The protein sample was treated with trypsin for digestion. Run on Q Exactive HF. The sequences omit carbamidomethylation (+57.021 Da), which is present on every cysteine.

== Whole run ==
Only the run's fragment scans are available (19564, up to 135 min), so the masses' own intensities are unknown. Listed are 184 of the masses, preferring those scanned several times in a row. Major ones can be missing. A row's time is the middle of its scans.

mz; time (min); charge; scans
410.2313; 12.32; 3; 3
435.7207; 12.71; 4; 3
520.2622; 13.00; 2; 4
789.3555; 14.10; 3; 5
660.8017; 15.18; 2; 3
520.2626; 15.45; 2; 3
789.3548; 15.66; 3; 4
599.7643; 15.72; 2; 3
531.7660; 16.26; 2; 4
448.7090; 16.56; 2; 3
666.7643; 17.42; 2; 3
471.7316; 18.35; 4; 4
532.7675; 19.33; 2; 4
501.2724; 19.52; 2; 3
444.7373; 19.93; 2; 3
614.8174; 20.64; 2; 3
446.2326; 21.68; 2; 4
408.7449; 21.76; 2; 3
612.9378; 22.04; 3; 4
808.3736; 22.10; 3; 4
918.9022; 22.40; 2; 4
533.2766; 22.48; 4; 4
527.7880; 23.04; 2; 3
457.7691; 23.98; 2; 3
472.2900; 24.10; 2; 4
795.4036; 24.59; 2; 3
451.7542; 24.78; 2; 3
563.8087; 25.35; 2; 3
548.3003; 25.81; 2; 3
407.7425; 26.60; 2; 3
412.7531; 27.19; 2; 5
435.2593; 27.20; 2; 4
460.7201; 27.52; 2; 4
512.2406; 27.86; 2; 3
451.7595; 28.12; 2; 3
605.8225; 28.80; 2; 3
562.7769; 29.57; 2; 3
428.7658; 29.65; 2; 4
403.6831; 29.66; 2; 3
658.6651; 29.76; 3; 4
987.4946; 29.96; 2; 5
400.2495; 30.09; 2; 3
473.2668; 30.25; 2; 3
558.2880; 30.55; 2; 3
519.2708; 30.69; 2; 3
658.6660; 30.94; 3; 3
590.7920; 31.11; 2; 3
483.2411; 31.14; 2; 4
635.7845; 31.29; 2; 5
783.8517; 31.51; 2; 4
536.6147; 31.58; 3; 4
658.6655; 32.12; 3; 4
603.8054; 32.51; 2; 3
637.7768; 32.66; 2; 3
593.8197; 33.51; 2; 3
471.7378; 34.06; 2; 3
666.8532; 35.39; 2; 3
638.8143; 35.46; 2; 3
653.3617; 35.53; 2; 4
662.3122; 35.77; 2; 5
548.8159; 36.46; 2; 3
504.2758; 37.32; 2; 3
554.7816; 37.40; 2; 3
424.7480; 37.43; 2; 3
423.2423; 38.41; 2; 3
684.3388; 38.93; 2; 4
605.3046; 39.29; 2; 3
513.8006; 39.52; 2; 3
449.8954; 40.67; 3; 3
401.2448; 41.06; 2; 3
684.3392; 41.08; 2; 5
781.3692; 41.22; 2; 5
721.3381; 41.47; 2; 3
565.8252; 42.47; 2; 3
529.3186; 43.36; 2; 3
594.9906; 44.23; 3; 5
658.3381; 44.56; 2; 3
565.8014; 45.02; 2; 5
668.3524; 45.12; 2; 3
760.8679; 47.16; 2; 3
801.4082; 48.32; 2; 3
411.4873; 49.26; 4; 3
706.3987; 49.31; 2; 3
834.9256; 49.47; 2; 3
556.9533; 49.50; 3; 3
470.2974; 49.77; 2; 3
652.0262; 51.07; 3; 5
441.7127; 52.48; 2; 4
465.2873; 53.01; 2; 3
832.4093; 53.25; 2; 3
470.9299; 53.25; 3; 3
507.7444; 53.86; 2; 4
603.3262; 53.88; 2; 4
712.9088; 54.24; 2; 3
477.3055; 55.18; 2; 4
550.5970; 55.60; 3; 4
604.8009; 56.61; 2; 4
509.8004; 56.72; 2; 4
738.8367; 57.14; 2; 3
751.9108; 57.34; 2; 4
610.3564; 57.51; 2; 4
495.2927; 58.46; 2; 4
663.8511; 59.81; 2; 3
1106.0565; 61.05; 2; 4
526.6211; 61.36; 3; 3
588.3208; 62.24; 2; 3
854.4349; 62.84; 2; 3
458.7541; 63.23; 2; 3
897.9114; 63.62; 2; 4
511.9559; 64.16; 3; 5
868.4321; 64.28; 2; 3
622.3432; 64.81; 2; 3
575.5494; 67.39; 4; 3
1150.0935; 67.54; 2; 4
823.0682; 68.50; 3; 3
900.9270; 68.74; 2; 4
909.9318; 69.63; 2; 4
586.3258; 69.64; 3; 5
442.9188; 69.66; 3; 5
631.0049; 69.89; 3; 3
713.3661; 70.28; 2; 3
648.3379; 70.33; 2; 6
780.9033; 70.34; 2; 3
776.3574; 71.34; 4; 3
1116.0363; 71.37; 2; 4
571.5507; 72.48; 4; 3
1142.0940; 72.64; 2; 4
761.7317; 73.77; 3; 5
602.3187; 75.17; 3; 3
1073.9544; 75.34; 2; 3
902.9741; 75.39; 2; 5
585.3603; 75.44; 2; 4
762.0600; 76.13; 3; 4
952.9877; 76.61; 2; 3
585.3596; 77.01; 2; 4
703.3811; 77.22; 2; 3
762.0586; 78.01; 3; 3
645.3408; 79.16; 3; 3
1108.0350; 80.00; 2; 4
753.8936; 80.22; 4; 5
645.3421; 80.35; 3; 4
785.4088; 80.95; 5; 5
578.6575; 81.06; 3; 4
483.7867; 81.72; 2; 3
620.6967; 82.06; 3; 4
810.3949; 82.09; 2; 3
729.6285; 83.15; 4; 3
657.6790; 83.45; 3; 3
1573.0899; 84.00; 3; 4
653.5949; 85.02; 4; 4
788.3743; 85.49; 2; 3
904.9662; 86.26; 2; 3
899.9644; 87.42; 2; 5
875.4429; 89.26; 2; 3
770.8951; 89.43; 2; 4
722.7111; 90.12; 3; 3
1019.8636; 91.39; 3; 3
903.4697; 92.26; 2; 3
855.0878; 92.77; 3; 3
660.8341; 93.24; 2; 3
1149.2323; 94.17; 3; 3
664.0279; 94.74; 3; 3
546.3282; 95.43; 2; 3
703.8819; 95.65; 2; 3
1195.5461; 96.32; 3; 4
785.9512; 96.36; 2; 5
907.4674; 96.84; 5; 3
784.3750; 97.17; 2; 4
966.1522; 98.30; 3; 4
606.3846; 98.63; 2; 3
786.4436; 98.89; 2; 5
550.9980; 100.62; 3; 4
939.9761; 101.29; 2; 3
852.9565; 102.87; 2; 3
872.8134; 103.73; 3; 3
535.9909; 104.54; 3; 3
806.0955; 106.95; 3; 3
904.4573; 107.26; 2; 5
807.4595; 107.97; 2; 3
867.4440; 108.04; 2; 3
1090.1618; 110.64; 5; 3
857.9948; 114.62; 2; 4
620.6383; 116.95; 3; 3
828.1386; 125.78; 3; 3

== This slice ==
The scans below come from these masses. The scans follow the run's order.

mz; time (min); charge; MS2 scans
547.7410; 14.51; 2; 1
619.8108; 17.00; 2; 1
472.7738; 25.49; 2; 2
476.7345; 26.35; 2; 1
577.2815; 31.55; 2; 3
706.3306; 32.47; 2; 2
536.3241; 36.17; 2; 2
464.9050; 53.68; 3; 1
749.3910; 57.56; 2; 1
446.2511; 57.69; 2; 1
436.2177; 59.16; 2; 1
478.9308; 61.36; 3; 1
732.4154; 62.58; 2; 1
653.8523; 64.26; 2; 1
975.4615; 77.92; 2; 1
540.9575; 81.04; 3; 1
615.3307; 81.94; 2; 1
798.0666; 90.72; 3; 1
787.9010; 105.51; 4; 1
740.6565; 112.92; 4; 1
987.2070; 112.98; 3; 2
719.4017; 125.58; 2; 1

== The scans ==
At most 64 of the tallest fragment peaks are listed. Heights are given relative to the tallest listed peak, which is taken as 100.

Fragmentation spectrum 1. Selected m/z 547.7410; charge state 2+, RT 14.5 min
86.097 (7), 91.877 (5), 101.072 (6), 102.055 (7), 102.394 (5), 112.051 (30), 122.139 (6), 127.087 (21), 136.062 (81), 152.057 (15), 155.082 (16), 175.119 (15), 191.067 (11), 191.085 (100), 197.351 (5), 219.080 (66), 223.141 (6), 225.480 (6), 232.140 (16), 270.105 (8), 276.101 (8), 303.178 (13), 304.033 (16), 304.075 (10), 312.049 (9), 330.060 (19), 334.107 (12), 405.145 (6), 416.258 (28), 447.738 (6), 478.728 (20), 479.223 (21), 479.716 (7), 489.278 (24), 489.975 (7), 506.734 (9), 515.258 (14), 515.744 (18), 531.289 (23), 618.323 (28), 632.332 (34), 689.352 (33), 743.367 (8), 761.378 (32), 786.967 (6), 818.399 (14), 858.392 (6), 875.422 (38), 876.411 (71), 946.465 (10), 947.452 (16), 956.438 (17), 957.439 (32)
Match: M[Oxidation]ADETDLAGR
Est. probability: 0.99
Labelled peaks: 86.097 -> imm(L/I); 102.055 -> imm(E); 155.082 -> b2-CH4SO; 175.119 -> y1; 191.085 -> a2; 219.080 -> b2; 232.140 -> y2; 303.178 -> y3; 334.107 -> b3; 416.258 -> y4; 515.744 -> prec-CH4SO++; 531.289 -> y5; 632.332 -> y6; 743.367 -> y7-H2O; 761.378 -> y7; 858.392 -> y8-H2O; 876.411 -> y8; 947.452 -> y9

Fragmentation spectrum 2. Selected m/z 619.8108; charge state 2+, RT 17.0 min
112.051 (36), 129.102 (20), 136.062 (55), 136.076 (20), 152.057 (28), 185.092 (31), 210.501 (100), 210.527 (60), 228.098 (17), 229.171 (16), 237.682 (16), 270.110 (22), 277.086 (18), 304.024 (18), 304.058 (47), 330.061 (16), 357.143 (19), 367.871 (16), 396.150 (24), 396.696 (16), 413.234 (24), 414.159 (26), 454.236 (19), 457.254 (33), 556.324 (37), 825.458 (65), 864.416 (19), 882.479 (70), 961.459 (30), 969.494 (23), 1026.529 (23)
Match: DPGSGPTAVGGAPR
Est. probability: 0.90
Labelled peaks: 185.092 -> a2; 270.110 -> b3; 357.143 -> b4; 396.150 -> b5-H2O; 413.234 -> y9++; 414.159 -> b5; 457.254 -> y5; 556.324 -> y6; 825.458 -> y9; 882.479 -> y10; 969.494 -> y11; 1026.529 -> y12

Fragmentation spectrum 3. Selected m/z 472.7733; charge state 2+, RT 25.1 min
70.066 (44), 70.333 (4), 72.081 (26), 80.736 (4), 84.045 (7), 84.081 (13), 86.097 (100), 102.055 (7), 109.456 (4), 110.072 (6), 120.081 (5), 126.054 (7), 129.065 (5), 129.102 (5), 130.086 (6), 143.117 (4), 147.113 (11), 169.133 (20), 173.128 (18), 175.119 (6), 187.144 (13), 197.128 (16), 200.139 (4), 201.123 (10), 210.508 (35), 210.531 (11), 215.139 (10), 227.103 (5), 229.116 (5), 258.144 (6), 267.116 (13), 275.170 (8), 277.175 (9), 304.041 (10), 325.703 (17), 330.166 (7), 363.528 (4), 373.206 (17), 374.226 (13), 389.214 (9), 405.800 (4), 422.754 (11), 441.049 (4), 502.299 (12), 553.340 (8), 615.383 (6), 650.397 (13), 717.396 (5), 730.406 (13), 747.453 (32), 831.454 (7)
Match: LTDIINQK
Est. probability: 0.99
Labelled peaks: 84.045 -> imm(Q-NH3); 84.081 -> imm(K-NH3); 86.097 -> imm(L/I); 129.102 -> y1-H2O; 130.086 -> y1-NH3; 147.113 -> y1; 187.144 -> a2; 197.128 -> b2-H2O; 215.139 -> b2; 258.144 -> y2-NH3; 275.170 -> y2; 330.166 -> b3; 389.214 -> y3; 502.299 -> y4; 615.383 -> y5; 730.406 -> y6; 831.454 -> y7

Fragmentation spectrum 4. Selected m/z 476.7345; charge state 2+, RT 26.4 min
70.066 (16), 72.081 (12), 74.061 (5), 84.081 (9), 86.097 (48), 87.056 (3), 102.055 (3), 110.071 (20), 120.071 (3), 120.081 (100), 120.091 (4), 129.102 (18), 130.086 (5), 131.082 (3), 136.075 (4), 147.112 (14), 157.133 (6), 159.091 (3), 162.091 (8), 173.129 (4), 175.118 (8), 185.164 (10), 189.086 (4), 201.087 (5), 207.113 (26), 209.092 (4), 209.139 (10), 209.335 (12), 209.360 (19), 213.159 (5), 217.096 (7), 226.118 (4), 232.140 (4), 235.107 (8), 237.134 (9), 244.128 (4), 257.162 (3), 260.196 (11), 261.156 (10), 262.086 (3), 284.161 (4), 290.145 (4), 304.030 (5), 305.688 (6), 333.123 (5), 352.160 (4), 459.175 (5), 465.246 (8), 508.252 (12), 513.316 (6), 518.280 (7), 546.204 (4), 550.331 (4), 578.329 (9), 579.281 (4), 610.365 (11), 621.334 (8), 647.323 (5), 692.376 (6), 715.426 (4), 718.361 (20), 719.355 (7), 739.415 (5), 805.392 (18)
Match: FSAEEELK
Est. probability: 0.99
Labelled peaks: 84.081 -> imm(K-NH3); 86.097 -> imm(L/I); 102.055 -> imm(E); 120.081 -> imm(F); 129.102 -> y1-H2O; 130.086 -> y1-NH3; 147.112 -> y1; 201.087 -> AE internal; 207.113 -> a2; 217.096 -> b2-H2O; 235.107 -> b2; 260.196 -> y2; 518.280 -> y4; 647.323 -> y5; 718.361 -> y6; 805.392 -> y7

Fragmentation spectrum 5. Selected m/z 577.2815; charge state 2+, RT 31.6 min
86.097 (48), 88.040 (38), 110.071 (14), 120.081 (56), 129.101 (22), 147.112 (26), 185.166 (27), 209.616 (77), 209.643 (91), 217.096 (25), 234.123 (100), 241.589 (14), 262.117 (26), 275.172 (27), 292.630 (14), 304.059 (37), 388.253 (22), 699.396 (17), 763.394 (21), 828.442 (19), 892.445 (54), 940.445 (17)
Match: NFEEM[Oxidation]VIQK
Est. probability: 0.99
Labelled peaks: 86.097 -> imm(L/I); 120.081 -> imm(F); 129.101 -> y1-H2O; 147.112 -> y1; 234.123 -> a2; 262.117 -> b2; 275.172 -> y2; 388.253 -> y3; 699.396 -> y6-CH4SO; 763.394 -> y6; 828.442 -> y7-CH4SO; 892.445 -> y7

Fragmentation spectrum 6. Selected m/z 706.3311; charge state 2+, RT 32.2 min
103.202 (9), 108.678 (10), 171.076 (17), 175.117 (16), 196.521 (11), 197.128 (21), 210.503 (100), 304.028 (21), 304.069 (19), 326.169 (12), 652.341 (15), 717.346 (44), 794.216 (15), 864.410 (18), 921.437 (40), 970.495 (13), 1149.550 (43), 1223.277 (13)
Match: LTEM[Oxidation]GFAEDQVR
Est. probability: 0.90
Labelled peaks: 175.117 -> y1; 197.128 -> b2-H2O; 326.169 -> b3-H2O; 717.346 -> y6; 864.410 -> y7; 921.437 -> y8

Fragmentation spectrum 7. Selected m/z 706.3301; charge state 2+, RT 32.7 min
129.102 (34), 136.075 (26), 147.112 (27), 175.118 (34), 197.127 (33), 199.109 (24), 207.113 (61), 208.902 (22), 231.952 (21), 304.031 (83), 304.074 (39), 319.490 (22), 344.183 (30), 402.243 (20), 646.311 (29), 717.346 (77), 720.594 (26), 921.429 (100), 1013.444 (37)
The same precursor as scan 6. Shared peaks include that scan's y1, y6 and y8.
Match: LTEM[Oxidation]GFAEDQVR
Est. probability: 0.99
Labelled peaks: 175.118 -> y1; 197.127 -> b2-H2O; 402.243 -> y3; 646.311 -> y5; 717.346 -> y6; 921.429 -> y8

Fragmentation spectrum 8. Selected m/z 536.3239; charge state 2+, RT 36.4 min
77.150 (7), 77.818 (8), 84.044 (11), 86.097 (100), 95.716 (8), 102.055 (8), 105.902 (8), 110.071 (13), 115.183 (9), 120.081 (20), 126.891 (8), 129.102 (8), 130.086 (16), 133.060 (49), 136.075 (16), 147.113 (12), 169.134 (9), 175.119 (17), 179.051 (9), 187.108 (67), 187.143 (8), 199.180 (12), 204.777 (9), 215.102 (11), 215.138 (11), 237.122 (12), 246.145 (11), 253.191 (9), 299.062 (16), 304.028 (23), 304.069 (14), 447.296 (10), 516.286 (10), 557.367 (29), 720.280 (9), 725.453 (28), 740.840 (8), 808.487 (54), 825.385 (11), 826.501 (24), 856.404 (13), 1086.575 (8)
Match: no reliable match

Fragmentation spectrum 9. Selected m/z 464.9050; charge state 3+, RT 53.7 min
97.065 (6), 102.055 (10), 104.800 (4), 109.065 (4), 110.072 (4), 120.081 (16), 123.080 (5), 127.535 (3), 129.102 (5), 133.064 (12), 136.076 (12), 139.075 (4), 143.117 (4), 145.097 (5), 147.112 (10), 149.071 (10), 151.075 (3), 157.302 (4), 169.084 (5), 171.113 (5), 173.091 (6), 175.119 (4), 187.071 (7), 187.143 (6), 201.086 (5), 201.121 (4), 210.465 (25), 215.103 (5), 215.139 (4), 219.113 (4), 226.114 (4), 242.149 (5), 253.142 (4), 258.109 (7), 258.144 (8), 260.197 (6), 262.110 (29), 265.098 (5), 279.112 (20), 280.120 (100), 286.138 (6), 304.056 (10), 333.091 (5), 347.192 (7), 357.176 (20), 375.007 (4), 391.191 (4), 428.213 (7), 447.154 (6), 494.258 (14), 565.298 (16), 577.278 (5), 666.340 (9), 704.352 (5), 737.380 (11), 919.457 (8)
Match: VDAAVAEATAFAEK
Est. probability: 0.99
Labelled peaks: 102.055 -> imm(E); 120.081 -> imm(F); 129.102 -> y1-H2O; 147.112 -> y1; 215.103 -> b2; 242.149 -> AAV internal; 258.109 -> DAA internal; 258.144 -> a3; 286.138 -> b3; 347.192 -> y3; 357.176 -> b4; 494.258 -> y4; 565.298 -> y5; 666.340 -> y6; 737.380 -> y7; 919.457 -> y9-H2O

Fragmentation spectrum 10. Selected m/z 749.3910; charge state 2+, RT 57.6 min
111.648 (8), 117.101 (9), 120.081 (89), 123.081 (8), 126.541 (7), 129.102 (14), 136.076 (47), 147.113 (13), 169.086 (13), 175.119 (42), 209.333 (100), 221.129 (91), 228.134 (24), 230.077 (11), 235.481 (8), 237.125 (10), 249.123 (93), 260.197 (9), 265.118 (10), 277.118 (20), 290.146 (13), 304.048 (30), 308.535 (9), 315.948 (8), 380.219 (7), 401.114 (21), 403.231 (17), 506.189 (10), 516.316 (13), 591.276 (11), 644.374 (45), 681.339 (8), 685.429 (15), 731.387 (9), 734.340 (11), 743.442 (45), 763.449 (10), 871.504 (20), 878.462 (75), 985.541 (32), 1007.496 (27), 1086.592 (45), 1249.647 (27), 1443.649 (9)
Match: TFYTNQVQILDR
Est. probability: 0.99
Labelled peaks: 120.081 -> imm(F); 136.076 -> imm(Y); 175.119 -> y1; 221.129 -> a2; 228.134 -> QV internal; 237.125 -> YT-CO internal; 249.123 -> b2; 265.118 -> YT internal; 290.146 -> y2; 403.231 -> y3; 516.316 -> y4; 644.374 -> y5; 743.442 -> y6; 871.504 -> y7; 985.541 -> y8; 1086.592 -> y9; 1249.647 -> y10

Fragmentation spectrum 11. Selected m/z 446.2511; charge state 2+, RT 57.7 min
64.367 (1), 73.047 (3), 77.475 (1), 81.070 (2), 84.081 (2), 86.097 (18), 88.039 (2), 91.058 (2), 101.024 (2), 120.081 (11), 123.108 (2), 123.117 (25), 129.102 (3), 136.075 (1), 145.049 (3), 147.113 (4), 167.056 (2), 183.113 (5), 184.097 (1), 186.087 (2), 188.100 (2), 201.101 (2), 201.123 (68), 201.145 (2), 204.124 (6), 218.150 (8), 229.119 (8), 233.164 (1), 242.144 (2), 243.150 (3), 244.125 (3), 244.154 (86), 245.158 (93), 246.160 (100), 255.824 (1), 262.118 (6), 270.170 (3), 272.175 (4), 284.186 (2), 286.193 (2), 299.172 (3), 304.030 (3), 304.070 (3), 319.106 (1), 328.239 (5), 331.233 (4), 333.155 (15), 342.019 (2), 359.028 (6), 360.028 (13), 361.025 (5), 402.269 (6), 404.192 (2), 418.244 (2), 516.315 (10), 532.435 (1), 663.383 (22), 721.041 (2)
Match: DLFNAIAK
Est. probability: 0.99
Labelled peaks: 84.081 -> imm(K-NH3); 86.097 -> imm(L/I); 88.039 -> a1; 120.081 -> imm(F); 129.102 -> y1-H2O; 147.113 -> y1; 201.123 -> a2; 218.150 -> y2; 229.119 -> b2; 299.172 -> NAI internal; 331.233 -> y3; 333.155 -> FNA internal; 402.269 -> y4; 516.315 -> y5; 663.383 -> y6

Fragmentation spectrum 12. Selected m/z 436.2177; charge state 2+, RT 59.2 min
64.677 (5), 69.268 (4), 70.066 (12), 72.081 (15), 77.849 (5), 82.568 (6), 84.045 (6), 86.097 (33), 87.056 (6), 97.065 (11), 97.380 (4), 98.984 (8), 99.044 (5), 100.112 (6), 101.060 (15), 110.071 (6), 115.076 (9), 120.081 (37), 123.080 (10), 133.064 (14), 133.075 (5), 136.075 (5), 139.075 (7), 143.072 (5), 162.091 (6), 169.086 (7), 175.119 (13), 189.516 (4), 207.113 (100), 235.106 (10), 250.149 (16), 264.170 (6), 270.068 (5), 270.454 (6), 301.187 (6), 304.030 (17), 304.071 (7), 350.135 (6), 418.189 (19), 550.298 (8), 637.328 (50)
Match: no peptide assigned

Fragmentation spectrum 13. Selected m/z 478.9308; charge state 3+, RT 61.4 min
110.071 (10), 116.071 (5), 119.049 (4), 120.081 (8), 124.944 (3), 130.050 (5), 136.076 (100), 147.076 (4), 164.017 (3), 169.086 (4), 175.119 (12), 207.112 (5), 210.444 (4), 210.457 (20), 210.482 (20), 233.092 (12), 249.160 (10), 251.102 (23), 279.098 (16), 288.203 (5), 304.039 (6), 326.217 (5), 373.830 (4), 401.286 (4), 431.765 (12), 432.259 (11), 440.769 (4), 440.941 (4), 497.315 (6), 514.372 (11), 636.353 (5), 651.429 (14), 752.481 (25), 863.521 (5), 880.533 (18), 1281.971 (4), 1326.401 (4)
Match: YDYLQTHLLLR
Est. probability: 0.99
Labelled peaks: 110.071 -> imm(H); 136.076 -> imm(Y); 175.119 -> y1; 251.102 -> a2; 279.098 -> b2; 288.203 -> y2; 326.217 -> y5++; 401.286 -> y3; 431.765 -> y7-H2O++; 432.259 -> y7-NH3++; 440.769 -> y7++; 497.315 -> y8++; 514.372 -> y4; 636.353 -> y10++; 651.429 -> y5; 752.481 -> y6; 863.521 -> y7-NH3; 880.533 -> y7

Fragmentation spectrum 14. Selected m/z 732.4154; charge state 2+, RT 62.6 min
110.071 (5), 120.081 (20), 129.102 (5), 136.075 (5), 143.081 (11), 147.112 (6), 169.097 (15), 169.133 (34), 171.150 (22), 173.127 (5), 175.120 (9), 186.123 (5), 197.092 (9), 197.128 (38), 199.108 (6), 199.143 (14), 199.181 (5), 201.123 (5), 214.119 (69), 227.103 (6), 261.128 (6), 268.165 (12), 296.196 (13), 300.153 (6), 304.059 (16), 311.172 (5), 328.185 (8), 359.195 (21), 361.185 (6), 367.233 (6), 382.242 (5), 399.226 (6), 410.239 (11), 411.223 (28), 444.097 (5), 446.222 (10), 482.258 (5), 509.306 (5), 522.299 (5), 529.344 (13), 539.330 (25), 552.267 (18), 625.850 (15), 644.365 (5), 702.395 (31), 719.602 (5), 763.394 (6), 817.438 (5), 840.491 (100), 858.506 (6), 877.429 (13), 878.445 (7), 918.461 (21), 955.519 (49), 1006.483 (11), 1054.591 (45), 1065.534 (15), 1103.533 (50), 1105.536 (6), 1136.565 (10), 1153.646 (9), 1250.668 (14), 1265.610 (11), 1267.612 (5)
Match: AAAPVVDPVDAVALR
Est. probability: 0.99
Labelled peaks: 143.081 -> b2; 175.120 -> y1; 186.123 -> a3; 214.119 -> b3; 268.165 -> APV internal; 296.196 -> PVV internal; 311.172 -> b4; 367.233 -> APVV internal; 382.242 -> a5; 410.239 -> b5; 411.223 -> PVVD internal; 482.258 -> PVDAV internal; 509.306 -> b6; 529.344 -> y5; 625.850 -> y12++; 644.365 -> y6; 840.491 -> y8; 955.519 -> y9; 1054.591 -> y10; 1153.646 -> y11

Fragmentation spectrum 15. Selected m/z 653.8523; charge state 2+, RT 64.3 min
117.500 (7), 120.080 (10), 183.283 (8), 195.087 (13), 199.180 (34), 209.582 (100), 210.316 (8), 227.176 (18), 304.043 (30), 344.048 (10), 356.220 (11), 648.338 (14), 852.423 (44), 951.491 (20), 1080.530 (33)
Match: LIEVGFSGLSER
Est. probability: 0.90
Labelled peaks: 120.080 -> imm(F); 199.180 -> a2; 227.176 -> b2; 356.220 -> b3; 648.338 -> y6; 852.423 -> y8; 951.491 -> y9; 1080.530 -> y10

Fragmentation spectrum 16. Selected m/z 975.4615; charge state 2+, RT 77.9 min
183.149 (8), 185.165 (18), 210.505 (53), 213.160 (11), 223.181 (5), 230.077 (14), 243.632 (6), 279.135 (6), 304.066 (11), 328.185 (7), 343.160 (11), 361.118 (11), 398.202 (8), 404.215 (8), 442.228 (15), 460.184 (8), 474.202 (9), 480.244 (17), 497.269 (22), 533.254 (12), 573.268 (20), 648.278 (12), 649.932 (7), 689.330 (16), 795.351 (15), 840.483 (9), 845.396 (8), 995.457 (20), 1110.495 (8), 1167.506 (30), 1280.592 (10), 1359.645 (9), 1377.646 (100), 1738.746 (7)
Match: VLDNMPIGDSLFDEEGAK
Est. probability: 0.99
Labelled peaks: 185.165 -> a2; 213.160 -> b2; 230.077 -> DN internal; 328.185 -> b3; 343.160 -> LDN internal; 361.118 -> DNM internal; 404.215 -> y4; 442.228 -> b4; 474.202 -> LDNM internal; 533.254 -> y5; 573.268 -> b5; 648.278 -> y6; 689.330 -> y13++; 795.351 -> y7; 995.457 -> y9; 1110.495 -> y10; 1167.506 -> y11; 1280.592 -> y12; 1359.645 -> y13-H2O; 1377.646 -> y13

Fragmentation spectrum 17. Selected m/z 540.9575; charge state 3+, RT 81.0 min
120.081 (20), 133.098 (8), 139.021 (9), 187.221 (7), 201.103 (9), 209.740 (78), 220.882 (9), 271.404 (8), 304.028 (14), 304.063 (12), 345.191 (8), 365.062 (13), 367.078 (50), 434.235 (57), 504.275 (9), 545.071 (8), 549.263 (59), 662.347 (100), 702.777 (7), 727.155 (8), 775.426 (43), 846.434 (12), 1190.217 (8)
Match: FGSVLENVIIDGTTR
Est. probability: 0.90
Labelled peaks: 120.081 -> imm(F); 434.235 -> y4; 504.275 -> b5; 549.263 -> y5; 662.347 -> y6; 775.426 -> y7; 846.434 -> b8

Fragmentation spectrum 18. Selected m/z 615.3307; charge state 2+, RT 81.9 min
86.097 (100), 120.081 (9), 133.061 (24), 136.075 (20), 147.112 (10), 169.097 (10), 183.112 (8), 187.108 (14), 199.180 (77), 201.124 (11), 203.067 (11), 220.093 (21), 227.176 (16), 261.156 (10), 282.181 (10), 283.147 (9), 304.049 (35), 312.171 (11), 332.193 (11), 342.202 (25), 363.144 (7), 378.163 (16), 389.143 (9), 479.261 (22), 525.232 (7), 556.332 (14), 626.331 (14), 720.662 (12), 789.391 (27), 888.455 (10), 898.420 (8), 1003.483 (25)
Match: LLDVYFFANK
Est. probability: 0.99
Labelled peaks: 86.097 -> imm(L/I); 120.081 -> imm(F); 136.075 -> imm(Y); 147.112 -> y1; 199.180 -> a2; 227.176 -> b2; 261.156 -> y2; 332.193 -> y3; 342.202 -> b3; 378.163 -> DVY internal; 479.261 -> y4; 525.232 -> DVYF internal; 626.331 -> y5; 789.391 -> y6; 888.455 -> y7; 1003.483 -> y8

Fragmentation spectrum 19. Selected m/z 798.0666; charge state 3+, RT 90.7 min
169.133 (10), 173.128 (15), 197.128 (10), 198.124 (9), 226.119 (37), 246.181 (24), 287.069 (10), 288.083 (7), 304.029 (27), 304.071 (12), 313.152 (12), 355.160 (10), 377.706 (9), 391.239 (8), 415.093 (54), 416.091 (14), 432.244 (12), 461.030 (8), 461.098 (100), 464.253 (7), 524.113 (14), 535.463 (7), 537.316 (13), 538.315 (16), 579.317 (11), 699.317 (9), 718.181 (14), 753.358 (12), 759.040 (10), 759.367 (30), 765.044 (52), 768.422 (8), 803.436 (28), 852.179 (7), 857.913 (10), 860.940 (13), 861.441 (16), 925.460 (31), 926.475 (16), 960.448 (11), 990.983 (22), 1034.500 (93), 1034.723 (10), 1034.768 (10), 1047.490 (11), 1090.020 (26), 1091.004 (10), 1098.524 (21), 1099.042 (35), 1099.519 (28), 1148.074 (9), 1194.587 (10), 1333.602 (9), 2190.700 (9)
Match: VPQSMEDAALRPIFEEFGEVK
Est. probability: 0.99
Labelled peaks: 169.133 -> a2; 197.128 -> b2; 246.181 -> y2; 313.152 -> PQS internal; 432.244 -> y4; 579.317 -> y5; 765.044 -> y20+++; 803.436 -> y14++; 860.940 -> y15++; 861.441 -> y15++ isotope; 925.460 -> y16++; 990.983 -> y17++; 1034.500 -> y18++; 1090.020 -> y19-NH3++; 1098.524 -> y19++; 1194.587 -> y10

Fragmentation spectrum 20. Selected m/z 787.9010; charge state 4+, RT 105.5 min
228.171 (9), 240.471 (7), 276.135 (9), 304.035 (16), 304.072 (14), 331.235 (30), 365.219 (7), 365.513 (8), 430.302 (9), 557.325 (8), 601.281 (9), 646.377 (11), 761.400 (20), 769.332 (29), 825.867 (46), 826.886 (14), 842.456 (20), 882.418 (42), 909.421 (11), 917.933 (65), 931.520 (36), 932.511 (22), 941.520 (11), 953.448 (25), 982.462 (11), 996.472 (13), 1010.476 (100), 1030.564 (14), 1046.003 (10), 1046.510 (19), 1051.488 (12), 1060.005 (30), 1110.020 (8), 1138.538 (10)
Match: TVSEHDM[Oxidation]DQLLHDILAAGGVVGLDSEVKLA
Est. probability: 0.90
Labelled peaks: 228.171 -> VK internal; 331.235 -> y3; 430.302 -> y4; 646.377 -> y6; 761.400 -> y7; 769.332 -> b13++; 825.867 -> b14++; 882.418 -> b15++; 909.421 -> b16-NH3++; 917.933 -> b16++; 931.520 -> y9; 932.511 -> y19++; 953.448 -> b17++; 1010.476 -> b19++; 1030.564 -> y10; 1051.488 -> b20-NH3++; 1060.005 -> b20++

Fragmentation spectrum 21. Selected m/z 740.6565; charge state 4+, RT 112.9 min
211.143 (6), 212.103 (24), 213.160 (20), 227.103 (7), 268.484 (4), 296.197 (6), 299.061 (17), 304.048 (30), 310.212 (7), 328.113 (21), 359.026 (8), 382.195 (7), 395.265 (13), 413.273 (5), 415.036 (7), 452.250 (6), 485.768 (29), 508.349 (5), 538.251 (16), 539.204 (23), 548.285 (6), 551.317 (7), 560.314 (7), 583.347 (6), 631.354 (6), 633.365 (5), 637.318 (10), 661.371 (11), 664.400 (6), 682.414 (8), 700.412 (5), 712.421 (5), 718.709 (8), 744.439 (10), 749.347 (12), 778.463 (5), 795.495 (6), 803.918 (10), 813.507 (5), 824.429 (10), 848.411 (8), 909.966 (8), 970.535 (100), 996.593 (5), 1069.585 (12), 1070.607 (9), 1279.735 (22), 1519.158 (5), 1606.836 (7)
Match: VLLSISSLLTDPNPDDPLVPEIAHLYK
Est. probability: 0.90
Labelled peaks: 211.143 -> PL internal; 212.103 -> PN internal; 213.160 -> b2; 227.103 -> PE internal; 310.212 -> PLV internal; 328.113 -> PDD internal; 395.265 -> b4-H2O; 413.273 -> b4; 485.768 -> y8++; 508.349 -> b5-H2O; 538.251 -> PDDPL internal; 539.204 -> PNPDD internal; 560.314 -> y4; 631.354 -> y5; 637.318 -> PDDPLV internal; 682.414 -> b7-H2O; 700.412 -> b7; 744.439 -> y6; 795.495 -> b8-H2O; 803.918 -> y14++; 813.507 -> b8; 970.535 -> y8; 1069.585 -> y9; 1279.735 -> y11; 1606.836 -> y14

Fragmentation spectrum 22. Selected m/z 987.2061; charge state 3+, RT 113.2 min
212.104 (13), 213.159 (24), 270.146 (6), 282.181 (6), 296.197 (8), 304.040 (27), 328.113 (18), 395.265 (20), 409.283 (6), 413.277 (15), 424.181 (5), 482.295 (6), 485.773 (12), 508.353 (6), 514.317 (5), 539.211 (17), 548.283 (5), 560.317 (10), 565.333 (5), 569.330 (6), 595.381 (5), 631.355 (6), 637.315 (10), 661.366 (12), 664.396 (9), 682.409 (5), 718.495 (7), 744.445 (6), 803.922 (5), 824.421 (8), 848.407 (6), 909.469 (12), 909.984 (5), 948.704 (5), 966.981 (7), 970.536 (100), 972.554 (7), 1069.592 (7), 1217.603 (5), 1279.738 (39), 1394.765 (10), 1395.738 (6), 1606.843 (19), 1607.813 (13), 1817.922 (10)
The same neutral mass as scan 21, at another charge and at about the same time. Recurring here: that scan's y5, y6, y8, y8++, y9, y11, y14 and y14++.
Match: VLLSISSLLTDPNPDDPLVPEIAHLYK
Est. probability: 0.90
Labelled peaks: 212.104 -> PN internal; 213.159 -> b2; 328.113 -> PDD internal; 395.265 -> b4-H2O; 413.277 -> b4; 424.181 -> DPNP internal; 485.773 -> y8++; 508.353 -> b5-H2O; 539.211 -> PNPDD internal; 548.283 -> PEIAH internal; 560.317 -> y4; 595.381 -> b6-H2O; 631.355 -> y5; 637.315 -> PDDPLV internal; 661.366 -> PEIAHL internal; 682.409 -> b7-H2O; 744.445 -> y6; 803.922 -> y14++; 909.469 -> y16++; 966.981 -> y17++; 970.536 -> y8; 1069.592 -> y9; 1279.738 -> y11; 1394.765 -> y12; 1606.843 -> y14; 1817.922 -> y16

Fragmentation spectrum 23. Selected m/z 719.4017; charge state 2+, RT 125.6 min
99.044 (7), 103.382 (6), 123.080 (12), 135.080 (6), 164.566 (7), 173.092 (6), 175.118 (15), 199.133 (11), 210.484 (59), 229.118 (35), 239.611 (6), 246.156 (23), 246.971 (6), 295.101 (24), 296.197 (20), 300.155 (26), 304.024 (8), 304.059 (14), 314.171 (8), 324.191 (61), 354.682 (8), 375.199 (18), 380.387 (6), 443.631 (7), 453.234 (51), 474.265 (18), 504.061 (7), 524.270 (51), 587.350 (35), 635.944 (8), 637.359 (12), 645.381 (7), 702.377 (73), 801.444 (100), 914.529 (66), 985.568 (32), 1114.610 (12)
Match: [Gln->pyro-Glu]-QLVEALVDLVEAR
Est. probability: 0.99
Labelled peaks: 175.118 -> y1; 229.118 -> VE internal; 246.156 -> y2; 296.197 -> a3; 300.155 -> VEA internal; 314.171 -> EAL internal; 324.191 -> b3; 375.199 -> y3; 453.234 -> b4; 474.265 -> y4; 524.270 -> b5; 587.350 -> y5; 637.359 -> b6; 702.377 -> y6; 801.444 -> y7; 914.529 -> y8; 985.568 -> y9; 1114.610 -> y10

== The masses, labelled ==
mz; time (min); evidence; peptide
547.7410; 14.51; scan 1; M[Oxidation]ADETDLAGR
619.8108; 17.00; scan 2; DPGSGPTAVGGAPR
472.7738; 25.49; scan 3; LTDIINQK
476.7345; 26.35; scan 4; FSAEEELK
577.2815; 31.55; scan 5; NFEEM[Oxidation]VIQK
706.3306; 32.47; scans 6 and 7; LTEM[Oxidation]GFAEDQVR
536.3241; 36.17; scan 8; no label
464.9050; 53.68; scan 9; VDAAVAEATAFAEK
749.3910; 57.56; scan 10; TFYTNQVQILDR
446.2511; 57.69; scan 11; DLFNAIAK
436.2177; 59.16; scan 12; no label
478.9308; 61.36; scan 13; YDYLQTHLLLR
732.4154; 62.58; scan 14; AAAPVVDPVDAVALR
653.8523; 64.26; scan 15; LIEVGFSGLSER
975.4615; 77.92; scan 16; VLDNMPIGDSLFDEEGAK
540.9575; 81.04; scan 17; FGSVLENVIIDGTTR
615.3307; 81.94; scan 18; LLDVYFFANK
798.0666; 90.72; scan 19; VPQSMEDAALRPIFEEFGEVK
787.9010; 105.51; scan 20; TVSEHDM[Oxidation]DQLLHDILAAGGVVGLDSEVKLA
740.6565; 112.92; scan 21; VLLSISSLLTDPNPDDPLVPEIAHLYK
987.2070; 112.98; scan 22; VLLSISSLLTDPNPDDPLVPEIAHLYK
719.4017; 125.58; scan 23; [Gln->pyro-Glu]-QLVEALVDLVEAR